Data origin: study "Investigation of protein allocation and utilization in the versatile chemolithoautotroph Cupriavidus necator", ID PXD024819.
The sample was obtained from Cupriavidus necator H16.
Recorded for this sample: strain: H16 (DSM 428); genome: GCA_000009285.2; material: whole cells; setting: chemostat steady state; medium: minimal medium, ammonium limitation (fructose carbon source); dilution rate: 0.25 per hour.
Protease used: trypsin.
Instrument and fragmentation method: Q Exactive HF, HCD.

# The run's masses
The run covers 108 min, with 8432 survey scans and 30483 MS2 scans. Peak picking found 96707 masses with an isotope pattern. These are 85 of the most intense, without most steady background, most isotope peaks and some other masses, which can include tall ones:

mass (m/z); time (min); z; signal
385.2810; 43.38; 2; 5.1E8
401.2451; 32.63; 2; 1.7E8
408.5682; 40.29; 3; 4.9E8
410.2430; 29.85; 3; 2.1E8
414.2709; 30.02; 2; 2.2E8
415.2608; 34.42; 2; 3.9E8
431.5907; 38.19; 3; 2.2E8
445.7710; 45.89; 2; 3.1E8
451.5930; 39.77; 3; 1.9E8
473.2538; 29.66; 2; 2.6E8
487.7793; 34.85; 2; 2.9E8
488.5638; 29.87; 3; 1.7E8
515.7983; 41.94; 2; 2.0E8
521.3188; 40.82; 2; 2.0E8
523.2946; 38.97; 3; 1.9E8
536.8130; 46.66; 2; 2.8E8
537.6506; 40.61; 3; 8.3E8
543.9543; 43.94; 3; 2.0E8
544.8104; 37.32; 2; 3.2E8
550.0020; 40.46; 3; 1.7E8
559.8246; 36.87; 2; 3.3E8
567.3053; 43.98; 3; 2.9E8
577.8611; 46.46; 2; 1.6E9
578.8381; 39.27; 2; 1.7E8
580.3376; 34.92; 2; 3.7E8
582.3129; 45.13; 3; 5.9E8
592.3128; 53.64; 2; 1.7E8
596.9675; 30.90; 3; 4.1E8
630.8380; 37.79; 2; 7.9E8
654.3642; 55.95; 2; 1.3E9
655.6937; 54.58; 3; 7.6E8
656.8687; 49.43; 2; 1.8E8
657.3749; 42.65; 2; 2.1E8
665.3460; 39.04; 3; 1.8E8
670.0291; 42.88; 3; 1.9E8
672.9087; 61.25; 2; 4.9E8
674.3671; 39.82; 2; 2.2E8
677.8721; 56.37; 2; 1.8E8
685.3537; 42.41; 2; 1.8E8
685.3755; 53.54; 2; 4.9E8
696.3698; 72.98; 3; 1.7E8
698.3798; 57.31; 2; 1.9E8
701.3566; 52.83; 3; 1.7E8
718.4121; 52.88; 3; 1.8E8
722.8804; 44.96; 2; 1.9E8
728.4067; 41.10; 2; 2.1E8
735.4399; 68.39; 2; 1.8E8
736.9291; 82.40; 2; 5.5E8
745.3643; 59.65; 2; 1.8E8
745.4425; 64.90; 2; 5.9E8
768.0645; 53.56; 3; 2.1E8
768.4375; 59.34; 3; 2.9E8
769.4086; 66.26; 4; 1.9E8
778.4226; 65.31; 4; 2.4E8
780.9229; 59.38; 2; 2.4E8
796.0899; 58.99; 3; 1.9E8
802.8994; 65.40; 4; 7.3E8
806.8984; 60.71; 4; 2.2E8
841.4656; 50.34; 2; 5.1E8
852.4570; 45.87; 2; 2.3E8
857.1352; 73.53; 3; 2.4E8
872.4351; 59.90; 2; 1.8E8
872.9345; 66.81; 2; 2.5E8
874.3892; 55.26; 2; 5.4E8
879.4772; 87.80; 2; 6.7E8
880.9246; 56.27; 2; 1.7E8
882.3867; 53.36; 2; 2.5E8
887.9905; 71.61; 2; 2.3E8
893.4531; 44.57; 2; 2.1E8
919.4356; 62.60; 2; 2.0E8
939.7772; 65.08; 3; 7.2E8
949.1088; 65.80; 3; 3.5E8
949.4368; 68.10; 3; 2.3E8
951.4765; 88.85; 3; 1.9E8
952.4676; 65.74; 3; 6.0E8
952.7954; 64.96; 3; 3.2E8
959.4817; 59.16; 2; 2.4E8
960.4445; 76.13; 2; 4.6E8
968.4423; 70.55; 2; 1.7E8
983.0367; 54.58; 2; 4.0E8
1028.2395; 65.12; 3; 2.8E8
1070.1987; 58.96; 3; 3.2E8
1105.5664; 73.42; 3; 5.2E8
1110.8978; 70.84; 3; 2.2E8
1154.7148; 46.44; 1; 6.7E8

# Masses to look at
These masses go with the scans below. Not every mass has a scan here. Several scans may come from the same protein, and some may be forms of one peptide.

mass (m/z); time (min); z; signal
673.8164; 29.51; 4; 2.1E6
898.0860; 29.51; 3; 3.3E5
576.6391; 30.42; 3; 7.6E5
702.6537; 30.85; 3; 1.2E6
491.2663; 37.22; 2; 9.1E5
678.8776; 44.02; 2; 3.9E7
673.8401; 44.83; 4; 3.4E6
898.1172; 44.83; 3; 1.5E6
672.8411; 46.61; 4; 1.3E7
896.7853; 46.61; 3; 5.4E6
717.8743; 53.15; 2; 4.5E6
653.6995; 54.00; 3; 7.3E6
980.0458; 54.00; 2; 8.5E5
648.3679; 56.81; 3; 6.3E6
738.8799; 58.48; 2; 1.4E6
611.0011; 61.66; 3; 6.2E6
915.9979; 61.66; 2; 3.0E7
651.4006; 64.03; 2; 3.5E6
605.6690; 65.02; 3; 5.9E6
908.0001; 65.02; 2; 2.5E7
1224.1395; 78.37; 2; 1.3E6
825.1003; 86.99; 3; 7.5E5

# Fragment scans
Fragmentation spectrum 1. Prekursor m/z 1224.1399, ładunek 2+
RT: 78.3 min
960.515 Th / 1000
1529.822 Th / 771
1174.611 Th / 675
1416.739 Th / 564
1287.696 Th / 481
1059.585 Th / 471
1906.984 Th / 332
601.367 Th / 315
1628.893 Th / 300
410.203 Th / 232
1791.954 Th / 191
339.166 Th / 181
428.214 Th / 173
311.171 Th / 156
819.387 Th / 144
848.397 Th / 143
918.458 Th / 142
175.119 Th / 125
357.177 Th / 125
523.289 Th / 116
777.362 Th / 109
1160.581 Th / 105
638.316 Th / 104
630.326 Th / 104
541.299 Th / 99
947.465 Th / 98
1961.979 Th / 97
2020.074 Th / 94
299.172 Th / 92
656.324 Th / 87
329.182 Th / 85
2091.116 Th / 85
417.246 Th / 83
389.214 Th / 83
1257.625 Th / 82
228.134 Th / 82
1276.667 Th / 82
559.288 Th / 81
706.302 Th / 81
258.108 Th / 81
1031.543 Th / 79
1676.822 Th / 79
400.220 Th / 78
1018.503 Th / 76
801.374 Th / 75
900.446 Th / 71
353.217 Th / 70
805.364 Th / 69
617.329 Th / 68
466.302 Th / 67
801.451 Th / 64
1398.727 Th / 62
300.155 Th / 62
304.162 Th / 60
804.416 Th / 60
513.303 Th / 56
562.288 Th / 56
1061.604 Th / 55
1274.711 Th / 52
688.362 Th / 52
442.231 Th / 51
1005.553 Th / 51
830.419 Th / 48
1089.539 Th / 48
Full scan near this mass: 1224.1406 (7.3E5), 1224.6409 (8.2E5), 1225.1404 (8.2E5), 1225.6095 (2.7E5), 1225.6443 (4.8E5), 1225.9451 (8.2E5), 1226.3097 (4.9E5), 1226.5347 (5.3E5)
Match: EAGVAIDYVLEIDVPFDAIIER
Conf.: confident
Annotation: 175.119 is y1 +R; 304.162 is y2 +E; 417.246 is y3 +I; 601.367 is y5 +AI; 960.515 is y8 +PFD; 1059.585 is y9 +V; 1174.611 is y10 +D; 1287.696 is y11 +I; 1416.739 is y12 +E; 1529.822 is y13 +L; 1628.893 is y14 +V; 1791.954 is y15 +Y; 1906.984 is y16 +D; 2020.074 is y17 +I; 2091.116 is y18 +A; 258.108 is b3 +EAG; 357.177 is b4 +V; 428.214 is b5 +A; 541.299 is b6 +I; 656.324 is b7 +D; 819.387 is b8 +Y; 918.458 is b9 +V; 1031.543 is b10 +L; 1160.581 is b11 +E; 400.220 is y3-NH3; 513.303 is y4-NH3; 1398.727 is y12-H2O; 339.166 is b4-H2O; 410.203 is b5-H2O; 523.289 is b6-H2O; 638.316 is b7-H2O; 801.374 is b8-H2O; 900.446 is b9-H2O; 329.182 is a4; 228.134 is int(AGV); 299.172 is int(AGVA); 300.155 is int(AID)

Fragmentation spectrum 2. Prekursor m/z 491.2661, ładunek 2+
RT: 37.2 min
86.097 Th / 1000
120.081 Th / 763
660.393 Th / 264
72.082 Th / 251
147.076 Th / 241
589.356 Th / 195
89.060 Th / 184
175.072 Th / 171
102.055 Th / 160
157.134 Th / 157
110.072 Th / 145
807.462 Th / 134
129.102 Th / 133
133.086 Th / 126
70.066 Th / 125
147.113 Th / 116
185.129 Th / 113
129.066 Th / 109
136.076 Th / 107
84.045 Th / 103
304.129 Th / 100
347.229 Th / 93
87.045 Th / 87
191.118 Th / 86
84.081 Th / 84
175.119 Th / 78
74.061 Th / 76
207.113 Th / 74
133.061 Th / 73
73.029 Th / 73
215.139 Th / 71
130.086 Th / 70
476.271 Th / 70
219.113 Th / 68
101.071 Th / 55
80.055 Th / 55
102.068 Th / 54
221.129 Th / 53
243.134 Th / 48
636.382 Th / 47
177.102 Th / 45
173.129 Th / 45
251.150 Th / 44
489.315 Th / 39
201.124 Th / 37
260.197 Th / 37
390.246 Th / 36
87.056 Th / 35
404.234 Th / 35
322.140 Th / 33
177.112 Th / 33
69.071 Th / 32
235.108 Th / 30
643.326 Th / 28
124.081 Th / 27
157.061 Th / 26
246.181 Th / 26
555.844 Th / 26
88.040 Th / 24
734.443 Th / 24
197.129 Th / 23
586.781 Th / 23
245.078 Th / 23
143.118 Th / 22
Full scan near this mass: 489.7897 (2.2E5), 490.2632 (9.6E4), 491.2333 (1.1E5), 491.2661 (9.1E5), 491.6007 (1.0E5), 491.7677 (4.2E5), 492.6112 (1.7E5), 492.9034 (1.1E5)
Match: SSFALESIK
Conf.: confident
Annotation: 147.113 is y1 +K; 260.197 is y2 +I; 347.229 is y3 +S; 476.271 is y4 +E; 589.356 is y5 +L; 660.393 is y6 +A; 807.462 is y7 +F; 404.234 is y7 2+; 175.072 is b2 +SS; 322.140 is b3 +F; 129.102 is y1-H2O; 130.086 is y1-NH3; 157.061 is b2-H2O; 304.129 is b3-H2O; 147.076 is a2; 157.134 is int(AL-CO); 173.129 is int(SI-CO); 185.129 is int(AL); 191.118 is int(FA-CO); 201.124 is int(SI); 207.113 is int(SF-CO); 215.139 is int(LE-CO); 219.113 is int(FA); 235.108 is int(SF); 243.134 is int(LE); 84.045 is imm(E-H2O); 84.081 is imm(K-NH3); 86.097 is imm(L/I); 102.055 is imm(E); 120.081 is imm(F)

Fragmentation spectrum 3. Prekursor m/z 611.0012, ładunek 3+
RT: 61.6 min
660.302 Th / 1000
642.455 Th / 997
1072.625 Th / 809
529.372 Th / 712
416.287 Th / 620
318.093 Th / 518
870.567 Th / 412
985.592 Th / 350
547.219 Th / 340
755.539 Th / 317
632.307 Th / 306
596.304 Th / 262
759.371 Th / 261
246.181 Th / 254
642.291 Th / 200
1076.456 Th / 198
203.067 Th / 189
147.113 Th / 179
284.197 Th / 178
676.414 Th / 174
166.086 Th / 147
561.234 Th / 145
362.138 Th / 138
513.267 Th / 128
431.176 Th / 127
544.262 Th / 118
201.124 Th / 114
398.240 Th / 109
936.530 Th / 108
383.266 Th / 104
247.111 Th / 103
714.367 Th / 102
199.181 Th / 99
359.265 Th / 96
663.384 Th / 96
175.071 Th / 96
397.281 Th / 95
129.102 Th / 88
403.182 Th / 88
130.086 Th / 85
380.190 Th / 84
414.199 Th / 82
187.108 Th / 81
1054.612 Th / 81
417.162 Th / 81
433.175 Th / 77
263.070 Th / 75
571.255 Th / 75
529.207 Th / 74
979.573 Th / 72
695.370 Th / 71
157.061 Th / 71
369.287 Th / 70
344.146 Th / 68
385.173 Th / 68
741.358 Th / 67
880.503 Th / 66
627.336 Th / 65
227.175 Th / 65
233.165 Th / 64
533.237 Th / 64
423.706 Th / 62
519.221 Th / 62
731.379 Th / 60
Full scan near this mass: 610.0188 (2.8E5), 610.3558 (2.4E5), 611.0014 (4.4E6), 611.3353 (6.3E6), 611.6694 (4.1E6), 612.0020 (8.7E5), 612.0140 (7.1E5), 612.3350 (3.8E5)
Match: VM[+15.9949]DAGGLVSDDIIIGLVK
Conf.: confident
Annotation: 147.113 is y1 +K; 246.181 is y2 +V; 359.265 is y3 +L; 416.287 is y4 +G; 529.372 is y5 +I; 642.455 is y6 +I; 755.539 is y7 +I; 870.567 is y8 +D; 985.592 is y9 +D; 1072.625 is y10 +S; 247.111 is b2 +VM[+15.9949]; 362.138 is b3 +D; 433.175 is b4 +A; 547.219 is b6 +GG; 660.302 is b7 +L; 759.371 is b8 +V; 1076.456 is b11 +SDD; 129.102 is y1-H2O; 130.086 is y1-NH3; 1054.612 is y10-H2O; 529.207 is b6-H2O; 596.304 is b7-CH4SO; 642.291 is b7-H2O; 695.370 is b8-CH4SO; 741.358 is b8-H2O; 519.221 is a6; 632.307 is a7; 731.379 is a8; 175.071 is int(SD-CO); 187.108 is int(VS); 199.181 is int(II-CO); 203.067 is int(SD); 227.175 is int(II); 263.070 is int(M[+15.9949]D); 284.197 is int(IIG); 318.093 is int(SDD); 344.146 is int(DDI); 383.266 is int(IGLV); 397.281 is int(IIIG); 417.162 is int(VSDD); 431.176 is int(SDDI)

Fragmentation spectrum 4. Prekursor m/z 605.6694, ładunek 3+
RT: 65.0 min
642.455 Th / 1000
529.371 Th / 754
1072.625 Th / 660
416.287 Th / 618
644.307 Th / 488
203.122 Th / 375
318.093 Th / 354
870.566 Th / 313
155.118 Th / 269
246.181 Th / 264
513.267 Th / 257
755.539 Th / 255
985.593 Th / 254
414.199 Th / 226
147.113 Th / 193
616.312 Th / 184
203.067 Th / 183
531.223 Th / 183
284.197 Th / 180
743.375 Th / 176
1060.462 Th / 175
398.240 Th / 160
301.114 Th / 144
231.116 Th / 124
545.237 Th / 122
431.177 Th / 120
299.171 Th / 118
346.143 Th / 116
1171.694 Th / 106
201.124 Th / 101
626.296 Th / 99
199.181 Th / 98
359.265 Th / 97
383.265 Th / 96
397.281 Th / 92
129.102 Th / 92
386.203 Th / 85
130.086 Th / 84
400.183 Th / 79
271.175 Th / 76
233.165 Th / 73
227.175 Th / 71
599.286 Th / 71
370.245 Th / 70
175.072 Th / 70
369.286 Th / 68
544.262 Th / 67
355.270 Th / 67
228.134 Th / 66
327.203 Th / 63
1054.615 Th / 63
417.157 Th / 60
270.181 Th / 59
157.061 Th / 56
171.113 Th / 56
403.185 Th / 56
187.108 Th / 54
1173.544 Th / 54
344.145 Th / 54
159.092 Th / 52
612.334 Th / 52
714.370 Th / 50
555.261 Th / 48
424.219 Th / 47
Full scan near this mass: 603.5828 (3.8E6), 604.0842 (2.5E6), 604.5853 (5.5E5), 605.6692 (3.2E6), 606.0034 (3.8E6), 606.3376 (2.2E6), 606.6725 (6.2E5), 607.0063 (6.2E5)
Against scan 3, the neutral mass is about 16.00 Da lighter. The peaks in common include that scan's y3, y4, y5, y6, y7, y8, y9 and y10. Shifted by that mass: scan 3's b2 to 231.116, b3 to 346.143, b6 to 531.223, b7 to 644.307, b8 to 743.375.
Match: VMDAGGLVSDDIIIGLVK
Conf.: confident
Annotation: 147.113 is y1 +K; 246.181 is y2 +V; 359.265 is y3 +L; 416.287 is y4 +G; 529.371 is y5 +I; 642.455 is y6 +I; 755.539 is y7 +I; 870.566 is y8 +D; 985.593 is y9 +D; 1072.625 is y10 +S; 1171.694 is y11 +V; 231.116 is b2 +VM; 346.143 is b3 +D; 531.223 is b6 +AGG; 644.307 is b7 +L; 743.375 is b8 +V; 1060.462 is b11 +SDD; 1173.544 is b12 +I; 129.102 is y1-H2O; 130.086 is y1-NH3; 1054.615 is y10-H2O; 626.296 is b7-H2O; 203.122 is a2; 616.312 is a7; 171.113 is int(GL); 175.072 is int(SD-CO); 187.108 is int(VS); 199.181 is int(II-CO); 203.067 is int(SD); 227.175 is int(II); 228.134 is int(GGL); 270.181 is int(GLV); 284.197 is int(IIG); 299.171 is int(AGGL); 301.114 is int(DAGG); 318.093 is int(SDD); 327.203 is int(GGLV); 344.145 is int(DDI); 383.265 is int(IGLV); 397.281 is int(IIIG); 431.177 is int(SDDI)

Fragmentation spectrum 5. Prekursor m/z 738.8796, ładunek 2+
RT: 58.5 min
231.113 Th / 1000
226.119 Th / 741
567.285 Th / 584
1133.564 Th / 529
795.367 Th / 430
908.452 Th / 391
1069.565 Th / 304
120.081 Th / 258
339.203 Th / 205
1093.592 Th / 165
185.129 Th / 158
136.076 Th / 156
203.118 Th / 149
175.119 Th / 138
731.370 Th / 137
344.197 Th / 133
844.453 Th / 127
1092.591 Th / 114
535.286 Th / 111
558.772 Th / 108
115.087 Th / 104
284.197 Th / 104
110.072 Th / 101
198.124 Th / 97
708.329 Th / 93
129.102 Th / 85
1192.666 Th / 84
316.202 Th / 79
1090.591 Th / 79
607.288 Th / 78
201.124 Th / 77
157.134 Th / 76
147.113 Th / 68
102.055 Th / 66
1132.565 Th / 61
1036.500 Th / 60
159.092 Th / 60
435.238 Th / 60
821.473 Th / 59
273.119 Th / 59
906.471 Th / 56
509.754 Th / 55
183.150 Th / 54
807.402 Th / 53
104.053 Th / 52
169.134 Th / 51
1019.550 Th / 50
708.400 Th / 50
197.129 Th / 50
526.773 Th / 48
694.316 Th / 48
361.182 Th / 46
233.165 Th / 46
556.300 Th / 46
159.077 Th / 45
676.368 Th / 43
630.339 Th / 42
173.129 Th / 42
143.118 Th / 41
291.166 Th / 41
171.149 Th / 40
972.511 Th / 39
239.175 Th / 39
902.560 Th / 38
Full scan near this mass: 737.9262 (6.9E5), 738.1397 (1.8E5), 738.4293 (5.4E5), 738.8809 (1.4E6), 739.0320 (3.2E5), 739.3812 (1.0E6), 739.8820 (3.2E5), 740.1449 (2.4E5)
Match: [+26.0157]-FGIPQISTGDM[+15.9949]LR
Conf.: fairly confident
Annotation: 175.119 is y1 +R; 435.238 is y3 +M[+15.9949]L; 607.288 is y5 +GD; 708.329 is y6 +T; 795.367 is y7 +S; 908.452 is y8 +I; 1133.564 is y10 +PQ; 567.285 is y10 2+; 231.113 is b2 +[+26.0157]-FG; 344.197 is b3 +I; 731.370 is y7-CH4SO; 844.453 is y8-CH4SO; 972.511 is y9-CH4SO; 509.754 is y9-H2O 2+; 1069.565 is y10-CH4SO; 535.286 is y10-CH4SO 2+; 558.772 is y10-NH3 2+; 203.118 is a2; 316.202 is a3; 159.077 is int(TG); 173.129 is int(IS-CO); 198.124 is int(PQ-CO); 201.124 is int(IS); 226.119 is int(PQ); 339.203 is int(IPQ); 104.053 is imm(M); 120.081 is imm(F)

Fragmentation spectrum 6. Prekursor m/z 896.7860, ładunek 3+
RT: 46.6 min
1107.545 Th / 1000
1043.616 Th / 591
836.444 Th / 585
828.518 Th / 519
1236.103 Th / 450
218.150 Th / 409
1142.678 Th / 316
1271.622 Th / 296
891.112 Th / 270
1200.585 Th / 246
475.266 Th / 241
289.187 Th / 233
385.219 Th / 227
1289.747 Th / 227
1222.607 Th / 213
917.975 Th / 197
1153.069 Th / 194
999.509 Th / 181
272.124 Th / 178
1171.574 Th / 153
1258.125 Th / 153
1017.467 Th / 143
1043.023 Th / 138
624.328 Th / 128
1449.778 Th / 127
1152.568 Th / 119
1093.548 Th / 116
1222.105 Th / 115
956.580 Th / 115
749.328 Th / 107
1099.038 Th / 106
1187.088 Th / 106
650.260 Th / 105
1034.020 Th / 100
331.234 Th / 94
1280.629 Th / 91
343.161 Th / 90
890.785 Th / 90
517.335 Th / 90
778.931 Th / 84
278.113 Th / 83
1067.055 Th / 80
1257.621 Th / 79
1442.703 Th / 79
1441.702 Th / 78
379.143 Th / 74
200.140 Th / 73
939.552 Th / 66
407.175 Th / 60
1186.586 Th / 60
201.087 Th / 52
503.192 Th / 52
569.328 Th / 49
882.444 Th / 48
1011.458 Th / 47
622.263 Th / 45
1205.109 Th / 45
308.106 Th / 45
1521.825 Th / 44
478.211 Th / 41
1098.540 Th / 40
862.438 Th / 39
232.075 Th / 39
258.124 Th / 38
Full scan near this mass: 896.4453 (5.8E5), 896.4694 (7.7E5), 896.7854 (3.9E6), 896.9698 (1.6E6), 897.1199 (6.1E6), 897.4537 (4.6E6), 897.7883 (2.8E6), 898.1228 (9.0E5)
Match: RLDVYSQQTRPLVDYYSEWAAK
Conf.: confident
Annotation: 218.150 is y2 +AK; 289.187 is y3 +A; 475.266 is y4 +W; 1017.467 is y8; 1441.702 is y12; 1152.568 is y19 2+; 385.219 is b3 +RLD; 862.438 is b7; 624.328 is b10 2+ +QTR; 778.931 is b13 2+ +PLV; 836.444 is b14 2+ +D; 917.975 is b15 2+ +Y; 999.509 is b16 2+ +Y; 1043.023 is b17 2+ +S; 1107.545 is b18 2+ +E; 1200.585 is b19 2+ +W; 1236.103 is b20 2+ +A; 1271.622 is b21 2+ +A; 200.140 is y2-H2O; 1257.621 is y21-H2O 2+; 1034.020 is b17-H2O 2+; 1098.540 is b18-H2O 2+; 1099.038 is b18-NH3 2+; 890.785 is prec-H2O 3+; 891.112 is prec-NH3 3+; 258.124 is int(WA); 1153.069 is y19 2+ iso1; 1258.125 is y21-H2O 2+ iso1; 1442.703 is y12 iso1

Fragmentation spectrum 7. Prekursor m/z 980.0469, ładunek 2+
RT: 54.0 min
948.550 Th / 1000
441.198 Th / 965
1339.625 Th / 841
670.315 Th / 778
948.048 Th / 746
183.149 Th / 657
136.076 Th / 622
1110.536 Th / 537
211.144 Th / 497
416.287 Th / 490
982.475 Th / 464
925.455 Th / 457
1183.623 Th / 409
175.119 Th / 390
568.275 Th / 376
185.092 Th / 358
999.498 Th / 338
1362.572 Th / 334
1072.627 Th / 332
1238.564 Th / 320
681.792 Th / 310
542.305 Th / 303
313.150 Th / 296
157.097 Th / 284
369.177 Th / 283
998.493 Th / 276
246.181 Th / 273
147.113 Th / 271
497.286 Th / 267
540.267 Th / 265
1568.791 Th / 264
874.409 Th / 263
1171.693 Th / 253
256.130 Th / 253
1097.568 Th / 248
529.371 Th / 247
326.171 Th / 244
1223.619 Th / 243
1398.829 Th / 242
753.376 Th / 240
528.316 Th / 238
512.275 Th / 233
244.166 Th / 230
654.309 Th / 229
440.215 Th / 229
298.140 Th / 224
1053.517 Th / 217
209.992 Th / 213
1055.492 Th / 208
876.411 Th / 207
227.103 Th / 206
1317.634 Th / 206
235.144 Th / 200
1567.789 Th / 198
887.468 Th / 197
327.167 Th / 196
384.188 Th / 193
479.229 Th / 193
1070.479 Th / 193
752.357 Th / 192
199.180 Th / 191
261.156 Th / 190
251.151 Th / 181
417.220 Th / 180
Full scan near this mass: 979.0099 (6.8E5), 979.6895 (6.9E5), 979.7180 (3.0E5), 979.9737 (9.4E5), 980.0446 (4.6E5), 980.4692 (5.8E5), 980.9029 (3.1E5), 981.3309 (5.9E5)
Against scan 3, the neutral mass is about 128.10 Da heavier. The peaks in common include that scan's y1, y2, y4, y5 and y10. Moved by the same mass: that scan's b8 to 887.468 (b9 here).
Match: KVM[+15.9949]DAGGLVSDDIIIGLVK
Conf.: fairly confident
Annotation: 147.113 is y1 +K; 246.181 is y2 +V; 416.287 is y4 +GL; 529.371 is y5 +I; 1072.627 is y10; 1171.693 is y11 +V; 1398.829 is y14 +GGL; 887.468 is b9; 1317.634 is b13; 211.144 is b2-NH3; 948.048 is prec-CH4SO 2+; 948.550 is prec-CH4SO 2+ iso1

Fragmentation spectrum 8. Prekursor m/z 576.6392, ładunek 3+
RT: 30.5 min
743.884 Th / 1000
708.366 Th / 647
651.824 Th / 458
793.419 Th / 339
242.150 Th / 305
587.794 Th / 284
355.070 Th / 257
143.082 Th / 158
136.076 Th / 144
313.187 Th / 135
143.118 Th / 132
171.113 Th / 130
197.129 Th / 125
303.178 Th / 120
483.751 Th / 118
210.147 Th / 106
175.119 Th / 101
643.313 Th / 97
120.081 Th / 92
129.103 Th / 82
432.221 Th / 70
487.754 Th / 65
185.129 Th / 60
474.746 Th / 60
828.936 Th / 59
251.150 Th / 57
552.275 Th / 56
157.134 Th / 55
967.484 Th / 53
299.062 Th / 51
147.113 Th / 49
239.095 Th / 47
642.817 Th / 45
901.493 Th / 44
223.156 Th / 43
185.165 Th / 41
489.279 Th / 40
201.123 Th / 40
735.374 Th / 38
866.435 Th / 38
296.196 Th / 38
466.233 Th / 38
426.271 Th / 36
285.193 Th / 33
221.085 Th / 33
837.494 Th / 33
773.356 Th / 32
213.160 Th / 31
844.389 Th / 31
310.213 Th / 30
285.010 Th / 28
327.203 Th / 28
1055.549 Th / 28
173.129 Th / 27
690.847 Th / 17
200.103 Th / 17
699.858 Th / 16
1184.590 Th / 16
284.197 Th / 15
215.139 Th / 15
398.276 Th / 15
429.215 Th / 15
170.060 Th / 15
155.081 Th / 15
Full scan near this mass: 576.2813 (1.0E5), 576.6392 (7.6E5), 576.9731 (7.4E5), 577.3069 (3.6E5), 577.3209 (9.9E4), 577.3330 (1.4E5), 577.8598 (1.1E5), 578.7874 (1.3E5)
Match: AAVALQAELASRDEQR
Conf.: confident
Annotation: 175.119 is y1 +R; 303.178 is y2 +Q; 432.221 is y3 +E; 487.754 is y8 2+; 552.275 is y9 2+ +E; 587.794 is y10 2+ +A; 651.824 is y11 2+ +Q; 708.366 is y12 2+ +L; 743.884 is y13 2+ +A; 793.419 is y14 2+ +V; 828.936 is y15 2+ +A; 143.082 is b2 +AA; 242.150 is b3 +V; 313.187 is b4 +A; 426.271 is b5 +L; 773.356 is y6-NH3; 844.389 is y7-NH3; 642.817 is y11-H2O 2+; 643.313 is y11-NH3 2+; 699.858 is y12-NH3 2+; 735.374 is y13-NH3 2+; 285.193 is a4; 398.276 is a5; 143.118 is int(AV-CO); 157.134 is int(AL-CO); 171.113 is int(AV); 185.129 is int(AL); 200.103 is int(QA); 284.197 is int(VAL)

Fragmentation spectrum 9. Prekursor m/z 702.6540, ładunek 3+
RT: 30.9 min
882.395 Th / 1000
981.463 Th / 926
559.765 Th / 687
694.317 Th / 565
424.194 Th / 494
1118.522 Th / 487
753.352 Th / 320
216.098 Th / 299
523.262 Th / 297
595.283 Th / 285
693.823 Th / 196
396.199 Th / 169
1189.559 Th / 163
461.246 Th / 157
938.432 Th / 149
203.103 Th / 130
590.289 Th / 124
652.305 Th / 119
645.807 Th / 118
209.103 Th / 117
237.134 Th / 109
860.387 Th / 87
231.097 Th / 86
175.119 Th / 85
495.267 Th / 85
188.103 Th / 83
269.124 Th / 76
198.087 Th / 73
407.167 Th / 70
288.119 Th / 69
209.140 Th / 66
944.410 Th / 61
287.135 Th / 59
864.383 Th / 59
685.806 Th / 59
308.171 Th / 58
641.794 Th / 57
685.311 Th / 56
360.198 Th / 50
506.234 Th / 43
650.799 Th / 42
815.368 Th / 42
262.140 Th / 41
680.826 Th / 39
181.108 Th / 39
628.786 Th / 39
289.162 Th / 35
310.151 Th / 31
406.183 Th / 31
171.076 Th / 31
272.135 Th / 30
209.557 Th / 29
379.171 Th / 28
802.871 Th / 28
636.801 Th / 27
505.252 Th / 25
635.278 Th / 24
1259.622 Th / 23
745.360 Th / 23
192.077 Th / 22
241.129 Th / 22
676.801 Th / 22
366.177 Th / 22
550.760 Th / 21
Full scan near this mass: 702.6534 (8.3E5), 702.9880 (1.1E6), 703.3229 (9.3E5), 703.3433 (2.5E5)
Match: TEGVDDETGEALIQRDDDK
Conf.: fairly confident
Annotation: 262.140 is y2 +DK; 1259.622 is y11; 745.360 is y13 2+ +ET; 802.871 is y14 2+ +D; 860.387 is y15 2+ +D; 938.432 is y17 2+ +GV; 231.097 is b2 +TE; 288.119 is b3 +G; 203.103 is a2

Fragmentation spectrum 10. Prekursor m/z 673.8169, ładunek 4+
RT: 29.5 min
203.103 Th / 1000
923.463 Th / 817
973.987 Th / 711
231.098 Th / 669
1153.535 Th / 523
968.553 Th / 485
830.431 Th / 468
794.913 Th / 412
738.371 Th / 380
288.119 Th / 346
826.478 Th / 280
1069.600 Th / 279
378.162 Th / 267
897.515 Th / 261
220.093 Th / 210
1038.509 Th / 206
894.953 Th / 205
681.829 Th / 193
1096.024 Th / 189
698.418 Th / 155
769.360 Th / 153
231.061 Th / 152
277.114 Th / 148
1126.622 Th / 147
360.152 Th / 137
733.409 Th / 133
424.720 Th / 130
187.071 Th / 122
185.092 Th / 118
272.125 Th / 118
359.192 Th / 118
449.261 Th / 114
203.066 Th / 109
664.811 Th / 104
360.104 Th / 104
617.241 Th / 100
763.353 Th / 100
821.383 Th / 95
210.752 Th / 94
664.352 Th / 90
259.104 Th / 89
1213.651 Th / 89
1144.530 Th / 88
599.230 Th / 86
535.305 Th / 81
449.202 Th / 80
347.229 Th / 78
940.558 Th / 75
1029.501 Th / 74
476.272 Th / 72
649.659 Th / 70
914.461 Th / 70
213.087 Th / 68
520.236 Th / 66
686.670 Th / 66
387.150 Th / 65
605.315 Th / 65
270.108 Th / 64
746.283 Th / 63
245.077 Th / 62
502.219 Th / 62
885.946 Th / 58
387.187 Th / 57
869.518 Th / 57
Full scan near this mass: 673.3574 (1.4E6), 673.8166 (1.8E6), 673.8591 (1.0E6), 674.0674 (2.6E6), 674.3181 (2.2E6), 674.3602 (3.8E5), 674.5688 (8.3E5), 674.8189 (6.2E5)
Compared with scan 9, this peptide measures about 586.30 Da heavier. Recurring here: scan 9's b2 and b3. Shifted by that mass, divided by the ion's charge: scan 9's y13 2+ to 1038.509 (y18 2+ here), y14 2+ to 1096.024 (y19 2+ here), y15 2+ to 1153.535 (y20 2+ here).
Match: TEGVDDETGEALIQRDDDKEETVK
Conf.: confident
Annotation: 347.229 is y3 +TVK; 476.272 is y4 +E; 605.315 is y5 +E; 733.409 is y6 +K; 424.720 is y7 2+ +D; 681.829 is y11 2+; 738.371 is y12 2+ +I; 794.913 is y13 2+ +L; 830.431 is y14 2+ +A; 894.953 is y15 2+ +E; 923.463 is y16 2+ +G; 973.987 is y17 2+ +T; 649.659 is y17 3+; 1038.509 is y18 2+ +E; 1096.024 is y19 2+ +D; 1153.535 is y20 2+ +D; 769.360 is y20 3+; 821.383 is y22 3+ +GV; 231.098 is b2 +TE; 288.119 is b3 +G; 387.187 is b4 +V; 502.219 is b5 +D; 617.241 is b6 +D; 746.283 is b7 +E; 885.946 is y15-H2O 2+; 914.461 is y16-H2O 2+; 1029.501 is y18-H2O 2+; 1144.530 is y20-H2O 2+; 213.087 is b2-H2O; 270.108 is b3-H2O; 599.230 is b6-H2O; 203.103 is a2; 359.192 is a4; 187.071 is int(EG); 203.066 is int(DD-CO); 231.061 is int(DD); 245.077 is int(DE); 272.125 is int(GVD); 360.104 is int(DDE); 387.150 is int(GVDD)

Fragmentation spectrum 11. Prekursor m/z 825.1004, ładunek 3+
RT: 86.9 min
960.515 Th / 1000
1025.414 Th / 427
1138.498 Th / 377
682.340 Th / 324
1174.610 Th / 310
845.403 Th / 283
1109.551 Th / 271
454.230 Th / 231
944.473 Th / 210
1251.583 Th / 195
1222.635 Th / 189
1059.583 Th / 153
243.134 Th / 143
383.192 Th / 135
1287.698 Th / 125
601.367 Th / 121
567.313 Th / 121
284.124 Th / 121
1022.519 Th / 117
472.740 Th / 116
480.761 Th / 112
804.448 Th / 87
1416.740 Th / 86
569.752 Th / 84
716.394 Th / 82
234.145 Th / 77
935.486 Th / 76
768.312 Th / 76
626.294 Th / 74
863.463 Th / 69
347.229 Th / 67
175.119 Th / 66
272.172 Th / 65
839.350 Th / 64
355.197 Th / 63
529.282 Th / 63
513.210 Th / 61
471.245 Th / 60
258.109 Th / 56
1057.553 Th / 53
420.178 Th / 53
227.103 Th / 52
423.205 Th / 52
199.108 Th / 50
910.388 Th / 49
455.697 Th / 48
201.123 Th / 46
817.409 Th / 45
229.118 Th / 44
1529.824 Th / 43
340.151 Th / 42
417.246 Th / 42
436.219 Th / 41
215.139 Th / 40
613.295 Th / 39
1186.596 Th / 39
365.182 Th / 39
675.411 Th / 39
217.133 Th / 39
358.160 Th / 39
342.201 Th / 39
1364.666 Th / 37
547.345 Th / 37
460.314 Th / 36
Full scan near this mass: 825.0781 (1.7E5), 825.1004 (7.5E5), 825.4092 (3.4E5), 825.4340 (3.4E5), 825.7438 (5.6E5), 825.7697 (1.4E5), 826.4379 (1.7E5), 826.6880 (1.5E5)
Relative to scan 1, the neutral mass is about 26.01 Da heavier. Shared peaks include that scan's y3, y5, y8, y9, y10, y11, y12 and y13. Shifted by that mass: scan 1's b3 to 284.124, b4 to 383.192, b5 to 454.230, b6 to 567.313, b7 to 682.340.
Match: [+26.0157]-EAGVAIDYVLEIDVPFDAIIER
Conf.: fairly confident
Annotation: 175.119 is y1 +R; 417.246 is y3 +IE; 601.367 is y5 +AI; 716.394 is y6 +D; 863.463 is y7 +F; 960.515 is y8 +P; 480.761 is y8 2+; 1059.583 is y9 +V; 1174.610 is y10 +D; 1287.698 is y11 +I; 1416.740 is y12 +E; 1529.824 is y13 +L; 227.103 is b2 +[+26.0157]-EA; 284.124 is b3 +G; 383.192 is b4 +V; 454.230 is b5 +A; 567.313 is b6 +I; 682.340 is b7 +D; 845.403 is b8 +Y; 944.473 is b9 +V; 1057.553 is b10 +L; 1186.596 is b11 +E; 365.182 is b4-H2O; 436.219 is b5-H2O; 199.108 is a2; 355.197 is a4; 817.409 is a8; 201.123 is int(ID-CO); 215.139 is int(LE-CO); 229.118 is int(ID); 243.134 is int(LE); 340.151 is int(EID-H2O); 342.201 is int(VLE); 358.160 is int(EID); 471.245 is int(LEID)

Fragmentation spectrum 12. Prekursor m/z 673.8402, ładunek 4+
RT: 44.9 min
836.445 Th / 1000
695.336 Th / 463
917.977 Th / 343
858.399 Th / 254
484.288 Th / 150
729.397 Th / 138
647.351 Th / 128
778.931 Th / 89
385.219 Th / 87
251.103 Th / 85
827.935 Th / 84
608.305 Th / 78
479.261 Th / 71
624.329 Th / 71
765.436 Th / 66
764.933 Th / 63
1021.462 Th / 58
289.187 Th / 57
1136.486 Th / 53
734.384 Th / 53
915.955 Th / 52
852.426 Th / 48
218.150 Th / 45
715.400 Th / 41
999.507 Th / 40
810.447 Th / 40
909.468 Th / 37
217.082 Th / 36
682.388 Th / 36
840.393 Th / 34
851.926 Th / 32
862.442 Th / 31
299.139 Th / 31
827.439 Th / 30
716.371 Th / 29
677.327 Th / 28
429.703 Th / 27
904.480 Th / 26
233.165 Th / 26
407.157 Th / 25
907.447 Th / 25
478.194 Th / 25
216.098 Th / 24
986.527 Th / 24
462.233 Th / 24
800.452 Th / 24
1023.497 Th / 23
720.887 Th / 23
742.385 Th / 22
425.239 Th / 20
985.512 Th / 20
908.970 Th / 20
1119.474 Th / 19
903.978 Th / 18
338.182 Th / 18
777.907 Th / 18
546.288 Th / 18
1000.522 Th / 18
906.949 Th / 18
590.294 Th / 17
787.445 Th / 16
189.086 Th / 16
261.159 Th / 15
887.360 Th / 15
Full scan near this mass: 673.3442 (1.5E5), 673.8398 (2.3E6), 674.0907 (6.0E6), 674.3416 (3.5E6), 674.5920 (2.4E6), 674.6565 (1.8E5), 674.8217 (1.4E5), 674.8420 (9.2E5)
Against scan 6, this peptide measures about 4.00 Da heavier. The peaks in common include scan 6's b7, b10 2+, b13 2+, b14 2+, b15 2+, b16 2+, y2 and y3. Moved by the same mass: scan 6's y4 to 479.261, y8 to 1021.462.
Match: RLDVYSQQTRPLVDYYSEW[+3.9949]AAK
Conf.: fairly confident
Annotation: 218.150 is y2 +AK; 289.187 is y3 +A; 479.261 is y4 +W[+3.9949]; 608.305 is y5 +E; 695.336 is y6 +S; 858.399 is y7 +Y; 429.703 is y7 2+; 1021.462 is y8 +Y; 1136.486 is y9 +D; 851.926 is y14 2+; 915.955 is y15 2+ +Q; 1023.497 is y17 2+ +SQ; 385.219 is b3 +RLD; 484.288 is b4 +V; 647.351 is b5 +Y; 734.384 is b6 +S; 862.442 is b7 +Q; 624.329 is b10 2+ +QTR; 729.397 is b12 2+ +PL; 778.931 is b13 2+ +V; 836.445 is b14 2+ +D; 917.977 is b15 2+ +Y; 999.507 is b16 2+ +Y; 462.233 is y4-NH3; 590.294 is y5-H2O; 677.327 is y6-H2O; 840.393 is y7-H2O; 906.949 is y15-H2O 2+; 907.447 is y15-NH3 2+; 716.371 is b6-H2O; 720.887 is b12-NH3 2+; 827.439 is b14-H2O 2+; 827.935 is b14-NH3 2+; 908.970 is b15-H2O 2+; 909.468 is b15-NH3 2+; 189.086 is int(SE-CO); 216.098 is int(SQ); 217.082 is int(SE); 251.103 is int(YS); 407.157 is int(SEW[+3.9949]); 425.239 is int(PLVD); 478.194 is int(SEW[+3.9949]A); 852.426 is y14 2+ iso1

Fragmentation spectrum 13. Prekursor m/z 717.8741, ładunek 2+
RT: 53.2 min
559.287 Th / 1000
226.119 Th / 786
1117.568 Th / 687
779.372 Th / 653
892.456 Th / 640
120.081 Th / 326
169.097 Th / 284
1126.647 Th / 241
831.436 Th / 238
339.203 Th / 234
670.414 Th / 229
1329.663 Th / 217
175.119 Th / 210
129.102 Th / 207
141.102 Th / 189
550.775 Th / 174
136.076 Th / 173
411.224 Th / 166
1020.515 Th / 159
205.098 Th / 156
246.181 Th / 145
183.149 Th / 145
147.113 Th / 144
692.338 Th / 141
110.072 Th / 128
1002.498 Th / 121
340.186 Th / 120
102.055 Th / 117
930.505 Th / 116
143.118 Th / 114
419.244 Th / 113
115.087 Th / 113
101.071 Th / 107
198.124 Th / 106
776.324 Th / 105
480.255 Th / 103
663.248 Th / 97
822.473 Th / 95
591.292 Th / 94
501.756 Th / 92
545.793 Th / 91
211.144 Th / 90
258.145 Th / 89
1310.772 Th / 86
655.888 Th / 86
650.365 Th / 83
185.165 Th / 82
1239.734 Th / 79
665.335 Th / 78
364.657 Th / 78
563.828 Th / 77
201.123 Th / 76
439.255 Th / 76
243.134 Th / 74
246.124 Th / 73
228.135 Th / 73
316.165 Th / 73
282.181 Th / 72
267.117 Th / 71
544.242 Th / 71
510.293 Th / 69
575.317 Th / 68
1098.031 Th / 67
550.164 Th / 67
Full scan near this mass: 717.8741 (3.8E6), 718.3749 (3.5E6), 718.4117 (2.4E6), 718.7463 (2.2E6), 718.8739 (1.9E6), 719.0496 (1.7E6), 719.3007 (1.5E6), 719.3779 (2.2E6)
Match: FGIPQISTGDMLR
Conf.: confident
Annotation: 175.119 is y1 +R; 419.244 is y3 +ML; 591.292 is y5 +GD; 692.338 is y6 +T; 779.372 is y7 +S; 892.456 is y8 +I; 1020.515 is y9 +Q; 1117.568 is y10 +P; 559.287 is y10 2+; 205.098 is b2 +FG; 1002.498 is y9-H2O; 501.756 is y9-H2O 2+; 550.775 is y10-NH3 2+; 183.149 is int(IP-CO); 198.124 is int(PQ-CO); 201.123 is int(IS); 211.144 is int(IP); 226.119 is int(PQ); 339.203 is int(IPQ); 101.071 is imm(Q); 120.081 is imm(F)

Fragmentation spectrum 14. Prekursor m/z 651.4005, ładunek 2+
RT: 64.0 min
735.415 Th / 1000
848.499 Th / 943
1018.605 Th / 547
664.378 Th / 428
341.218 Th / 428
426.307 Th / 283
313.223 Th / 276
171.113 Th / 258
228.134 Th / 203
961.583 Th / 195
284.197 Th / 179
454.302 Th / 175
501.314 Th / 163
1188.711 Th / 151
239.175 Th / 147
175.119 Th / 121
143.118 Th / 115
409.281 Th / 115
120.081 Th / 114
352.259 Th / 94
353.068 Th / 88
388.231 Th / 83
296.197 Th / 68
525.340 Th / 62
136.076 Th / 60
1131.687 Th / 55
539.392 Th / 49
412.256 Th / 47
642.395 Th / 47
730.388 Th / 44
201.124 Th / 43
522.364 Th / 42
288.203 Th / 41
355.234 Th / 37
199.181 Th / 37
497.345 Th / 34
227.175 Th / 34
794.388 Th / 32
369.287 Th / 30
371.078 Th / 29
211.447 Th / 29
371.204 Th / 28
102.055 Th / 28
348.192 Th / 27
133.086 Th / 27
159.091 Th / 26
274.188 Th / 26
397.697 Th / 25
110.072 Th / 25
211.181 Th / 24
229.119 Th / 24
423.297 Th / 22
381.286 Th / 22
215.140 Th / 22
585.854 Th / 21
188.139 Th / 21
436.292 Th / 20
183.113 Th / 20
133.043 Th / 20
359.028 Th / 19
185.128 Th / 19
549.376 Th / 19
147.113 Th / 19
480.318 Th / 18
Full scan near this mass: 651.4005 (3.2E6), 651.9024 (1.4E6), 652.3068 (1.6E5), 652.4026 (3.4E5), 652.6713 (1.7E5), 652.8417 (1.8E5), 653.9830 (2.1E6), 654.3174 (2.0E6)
Match: IGLGLLAYINVR
Conf.: confident
Annotation: 175.119 is y1 +R; 274.188 is y2 +V; 388.231 is y3 +N; 501.314 is y4 +I; 664.378 is y5 +Y; 735.415 is y6 +A; 848.499 is y7 +L; 961.583 is y8 +L; 1018.605 is y9 +G; 1131.687 is y10 +L; 1188.711 is y11 +G; 171.113 is b2 +IG; 284.197 is b3 +L; 341.218 is b4 +G; 454.302 is b5 +L; 371.204 is y3-NH3; 436.292 is b5-H2O; 549.376 is b6-H2O; 143.118 is a2; 313.223 is a4; 426.307 is a5; 642.395 is prec-H2O 2+; 185.128 is int(LA); 199.181 is int(LL-CO); 227.175 is int(LL); 228.134 is int(IN); 348.192 is int(LAY); 355.234 is int(GLLA); 136.076 is imm(Y)

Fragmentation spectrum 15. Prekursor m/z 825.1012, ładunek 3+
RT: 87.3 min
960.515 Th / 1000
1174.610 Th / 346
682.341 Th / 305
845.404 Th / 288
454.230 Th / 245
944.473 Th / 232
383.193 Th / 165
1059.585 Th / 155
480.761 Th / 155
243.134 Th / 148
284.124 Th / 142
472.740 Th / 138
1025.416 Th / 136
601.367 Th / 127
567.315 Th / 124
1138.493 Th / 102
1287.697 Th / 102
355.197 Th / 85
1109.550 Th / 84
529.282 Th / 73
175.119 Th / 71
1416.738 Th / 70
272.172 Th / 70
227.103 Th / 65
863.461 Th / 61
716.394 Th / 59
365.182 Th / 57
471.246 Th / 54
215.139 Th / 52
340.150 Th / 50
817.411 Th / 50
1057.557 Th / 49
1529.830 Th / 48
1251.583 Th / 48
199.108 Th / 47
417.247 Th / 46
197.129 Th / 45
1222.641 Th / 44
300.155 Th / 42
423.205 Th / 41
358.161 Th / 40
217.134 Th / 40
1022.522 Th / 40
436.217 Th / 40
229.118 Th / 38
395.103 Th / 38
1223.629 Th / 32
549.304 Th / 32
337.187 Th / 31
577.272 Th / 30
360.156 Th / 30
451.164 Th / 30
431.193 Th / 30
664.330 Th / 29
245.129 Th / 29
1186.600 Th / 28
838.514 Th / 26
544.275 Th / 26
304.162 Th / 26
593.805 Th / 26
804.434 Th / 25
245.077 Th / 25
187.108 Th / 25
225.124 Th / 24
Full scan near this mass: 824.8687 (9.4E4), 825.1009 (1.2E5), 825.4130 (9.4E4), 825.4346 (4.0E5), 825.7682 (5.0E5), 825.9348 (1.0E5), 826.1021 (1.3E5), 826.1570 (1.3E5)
The same precursor as scan 11 and at about the same time. The peaks in common include that scan's y7, y8, y8 2+, y9, y10, y11, y12 and y13.
Match: [+26.0157]-EAGVAIDYVLEIDVPFDAIIER
Conf.: fairly confident
Annotation: 175.119 is y1 +R; 304.162 is y2 +E; 417.247 is y3 +I; 601.367 is y5 +AI; 716.394 is y6 +D; 863.461 is y7 +F; 960.515 is y8 +P; 480.761 is y8 2+; 1059.585 is y9 +V; 1174.610 is y10 +D; 1287.697 is y11 +I; 1416.738 is y12 +E; 1529.830 is y13 +L; 227.103 is b2 +[+26.0157]-EA; 284.124 is b3 +G; 383.193 is b4 +V; 454.230 is b5 +A; 567.315 is b6 +I; 682.341 is b7 +D; 845.404 is b8 +Y; 944.473 is b9 +V; 1057.557 is b10 +L; 1186.600 is b11 +E; 365.182 is b4-H2O; 436.217 is b5-H2O; 549.304 is b6-H2O; 664.330 is b7-H2O; 199.108 is a2; 355.197 is a4; 817.411 is a8; 197.129 is int(VP); 215.139 is int(LE-CO); 217.134 is int(PF-CO); 225.124 is int(LE-H2O); 229.118 is int(ID); 243.134 is int(LE); 245.129 is int(PF); 300.155 is int(AID); 340.150 is int(EID-H2O); 358.161 is int(EID); 360.156 is int(PFD); 431.193 is int(PFDA); 471.246 is int(LEID); 544.275 is int(PFDAI)

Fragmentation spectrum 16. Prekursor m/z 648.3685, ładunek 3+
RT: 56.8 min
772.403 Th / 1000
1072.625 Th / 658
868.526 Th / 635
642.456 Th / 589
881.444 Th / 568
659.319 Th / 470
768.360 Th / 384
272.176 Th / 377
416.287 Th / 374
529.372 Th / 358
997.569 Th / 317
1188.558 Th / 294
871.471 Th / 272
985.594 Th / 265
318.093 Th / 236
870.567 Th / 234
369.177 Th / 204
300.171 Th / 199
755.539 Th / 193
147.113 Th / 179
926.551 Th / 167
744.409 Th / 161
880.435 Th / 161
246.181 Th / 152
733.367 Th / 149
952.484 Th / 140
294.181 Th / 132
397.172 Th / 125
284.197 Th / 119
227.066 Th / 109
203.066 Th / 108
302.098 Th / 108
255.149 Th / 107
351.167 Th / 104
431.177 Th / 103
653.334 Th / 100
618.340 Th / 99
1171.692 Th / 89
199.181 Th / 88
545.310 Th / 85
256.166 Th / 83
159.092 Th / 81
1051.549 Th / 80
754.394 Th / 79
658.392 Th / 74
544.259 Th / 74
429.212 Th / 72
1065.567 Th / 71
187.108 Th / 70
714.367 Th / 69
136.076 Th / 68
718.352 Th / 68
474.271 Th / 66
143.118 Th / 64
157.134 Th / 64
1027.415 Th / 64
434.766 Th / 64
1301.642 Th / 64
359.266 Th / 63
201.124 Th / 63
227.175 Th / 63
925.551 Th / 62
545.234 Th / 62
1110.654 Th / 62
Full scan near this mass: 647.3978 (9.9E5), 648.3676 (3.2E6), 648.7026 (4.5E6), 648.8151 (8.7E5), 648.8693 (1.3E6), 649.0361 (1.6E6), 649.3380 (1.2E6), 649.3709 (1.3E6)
Relative to scan 7, the neutral mass is about 16.00 Da lighter. Recurring here: scan 7's y1, y2, y4, y5, y10 and y11. Shifted by that mass: scan 7's b9 to 871.471, b13 to 1301.642.
Match: KVMDAGGLVSDDIIIGLVK
Conf.: confident
Annotation: 147.113 is y1 +K; 246.181 is y2 +V; 359.266 is y3 +L; 416.287 is y4 +G; 529.372 is y5 +I; 642.456 is y6 +I; 755.539 is y7 +I; 870.567 is y8 +D; 985.594 is y9 +D; 1072.625 is y10 +S; 1171.692 is y11 +V; 659.319 is b7; 772.403 is b8 +L; 871.471 is b9 +V; 1188.558 is b12 +SDD; 1301.642 is b13 +I; 754.394 is b8-H2O; 744.409 is a8; 187.108 is int(VS); 199.181 is int(II-CO); 203.066 is int(SD); 227.175 is int(II); 284.197 is int(IIG); 318.093 is int(SDD); 431.177 is int(SDDI)

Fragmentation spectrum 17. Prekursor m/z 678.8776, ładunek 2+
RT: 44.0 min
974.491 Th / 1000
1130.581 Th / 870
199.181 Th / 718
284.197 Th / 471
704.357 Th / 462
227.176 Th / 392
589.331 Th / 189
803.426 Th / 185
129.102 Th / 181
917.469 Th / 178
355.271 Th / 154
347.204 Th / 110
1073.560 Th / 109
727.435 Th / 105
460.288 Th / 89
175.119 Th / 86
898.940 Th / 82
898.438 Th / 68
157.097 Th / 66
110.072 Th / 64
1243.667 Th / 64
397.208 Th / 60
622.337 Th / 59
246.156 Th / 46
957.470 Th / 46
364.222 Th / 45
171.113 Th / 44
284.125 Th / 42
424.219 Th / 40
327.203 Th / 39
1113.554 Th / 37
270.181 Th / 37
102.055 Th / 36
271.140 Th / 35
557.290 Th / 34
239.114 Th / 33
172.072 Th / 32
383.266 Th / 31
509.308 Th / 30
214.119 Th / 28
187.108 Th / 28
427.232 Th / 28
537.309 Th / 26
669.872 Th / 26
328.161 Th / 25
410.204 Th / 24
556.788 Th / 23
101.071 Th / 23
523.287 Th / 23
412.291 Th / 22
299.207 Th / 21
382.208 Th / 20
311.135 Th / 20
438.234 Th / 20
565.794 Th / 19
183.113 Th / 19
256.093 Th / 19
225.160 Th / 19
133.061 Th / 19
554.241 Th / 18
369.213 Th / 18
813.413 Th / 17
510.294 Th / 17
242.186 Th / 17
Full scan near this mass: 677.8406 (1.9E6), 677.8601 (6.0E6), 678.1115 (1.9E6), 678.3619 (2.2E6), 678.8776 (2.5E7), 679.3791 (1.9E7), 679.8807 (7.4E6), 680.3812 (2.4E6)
Match: ILGVGNVDEITAR
Conf.: confident
Annotation: 175.119 is y1 +R; 246.156 is y2 +A; 347.204 is y3 +T; 460.288 is y4 +I; 589.331 is y5 +E; 704.357 is y6 +D; 803.426 is y7 +V; 917.469 is y8 +N; 974.491 is y9 +G; 1073.560 is y10 +V; 1130.581 is y11 +G; 565.794 is y11 2+; 1243.667 is y12 +L; 622.337 is y12 2+; 227.176 is b2 +IL; 284.197 is b3 +G; 383.266 is b4 +V; 957.470 is y9-NH3; 1113.554 is y11-NH3; 556.788 is y11-H2O 2+; 537.309 is b6-NH3; 199.181 is a2; 355.271 is a4; 669.872 is prec-H2O 2+; 129.102 is int(GV-CO); 157.097 is int(GV); 171.113 is int(LG); 172.072 is int(GN); 214.119 is int(NV); 270.181 is int(LGV); 271.140 is int(VGN); 327.203 is int(LGVG); 328.161 is int(GVGN); 102.055 is imm(E)

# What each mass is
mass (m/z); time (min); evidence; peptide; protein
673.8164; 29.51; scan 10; TEGVDDETGEALIQRDDDKEETVK; adk
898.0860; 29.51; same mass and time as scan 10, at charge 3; TEGVDDETGEALIQRDDDKEETVK; adk
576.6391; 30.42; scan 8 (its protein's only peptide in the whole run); AAVALQAELASRDEQR; Conserved hypothetical membrane protein (Q0K3V7) (rests on one peptide)
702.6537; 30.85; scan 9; TEGVDDETGEALIQRDDDK; adk
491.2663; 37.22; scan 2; SSFALESIK; Lrp/AsnC family transcriptional regulator (Q0K5Y2)
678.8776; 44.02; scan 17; ILGVGNVDEITAR; adk
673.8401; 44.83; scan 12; RLDVYSQQTRPLVDYYSEW[+3.9949]AAK; adk
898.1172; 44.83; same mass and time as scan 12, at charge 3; RLDVYSQQTRPLVDYYSEW[+3.9949]AAK; adk
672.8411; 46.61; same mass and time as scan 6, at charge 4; RLDVYSQQTRPLVDYYSEWAAK; adk
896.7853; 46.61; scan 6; RLDVYSQQTRPLVDYYSEWAAK; adk
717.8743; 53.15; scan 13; FGIPQISTGDMLR; adk
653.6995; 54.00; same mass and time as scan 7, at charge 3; KVM[+15.9949]DAGGLVSDDIIIGLVK; adk
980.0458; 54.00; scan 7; KVM[+15.9949]DAGGLVSDDIIIGLVK; adk
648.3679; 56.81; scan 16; KVMDAGGLVSDDIIIGLVK; adk
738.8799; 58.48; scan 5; [+26.0157]-FGIPQISTGDM[+15.9949]LR; adk
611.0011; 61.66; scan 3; VM[+15.9949]DAGGLVSDDIIIGLVK; adk
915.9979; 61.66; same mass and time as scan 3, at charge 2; VM[+15.9949]DAGGLVSDDIIIGLVK; adk
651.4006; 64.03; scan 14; IGLGLLAYINVR; Lrp/AsnC family transcriptional regulator (Q0K5Y2)
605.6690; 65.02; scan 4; VMDAGGLVSDDIIIGLVK; adk
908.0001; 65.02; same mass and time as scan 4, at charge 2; VMDAGGLVSDDIIIGLVK; adk
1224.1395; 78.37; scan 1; EAGVAIDYVLEIDVPFDAIIER; adk
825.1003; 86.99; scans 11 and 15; [+26.0157]-EAGVAIDYVLEIDVPFDAIIER; adk

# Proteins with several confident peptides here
- Scans 1, 3, 4, 5, 6, 7, 9, 10, 11, 12, 13, 15, 16 and 17: 8 peptides of Adenylate kinase (adk, Q0KE20). These scans cover residues 24-36, 51-69, 98-119, 142-165, 167-188 and 203-215 of its 221 residues.
- Scans 2 and 14: 2 peptides of Lrp/AsnC family transcriptional regulator (H16_A3530, Q0K5Y2). These scans cover residues 64-75 and 145-153 of its 164 residues.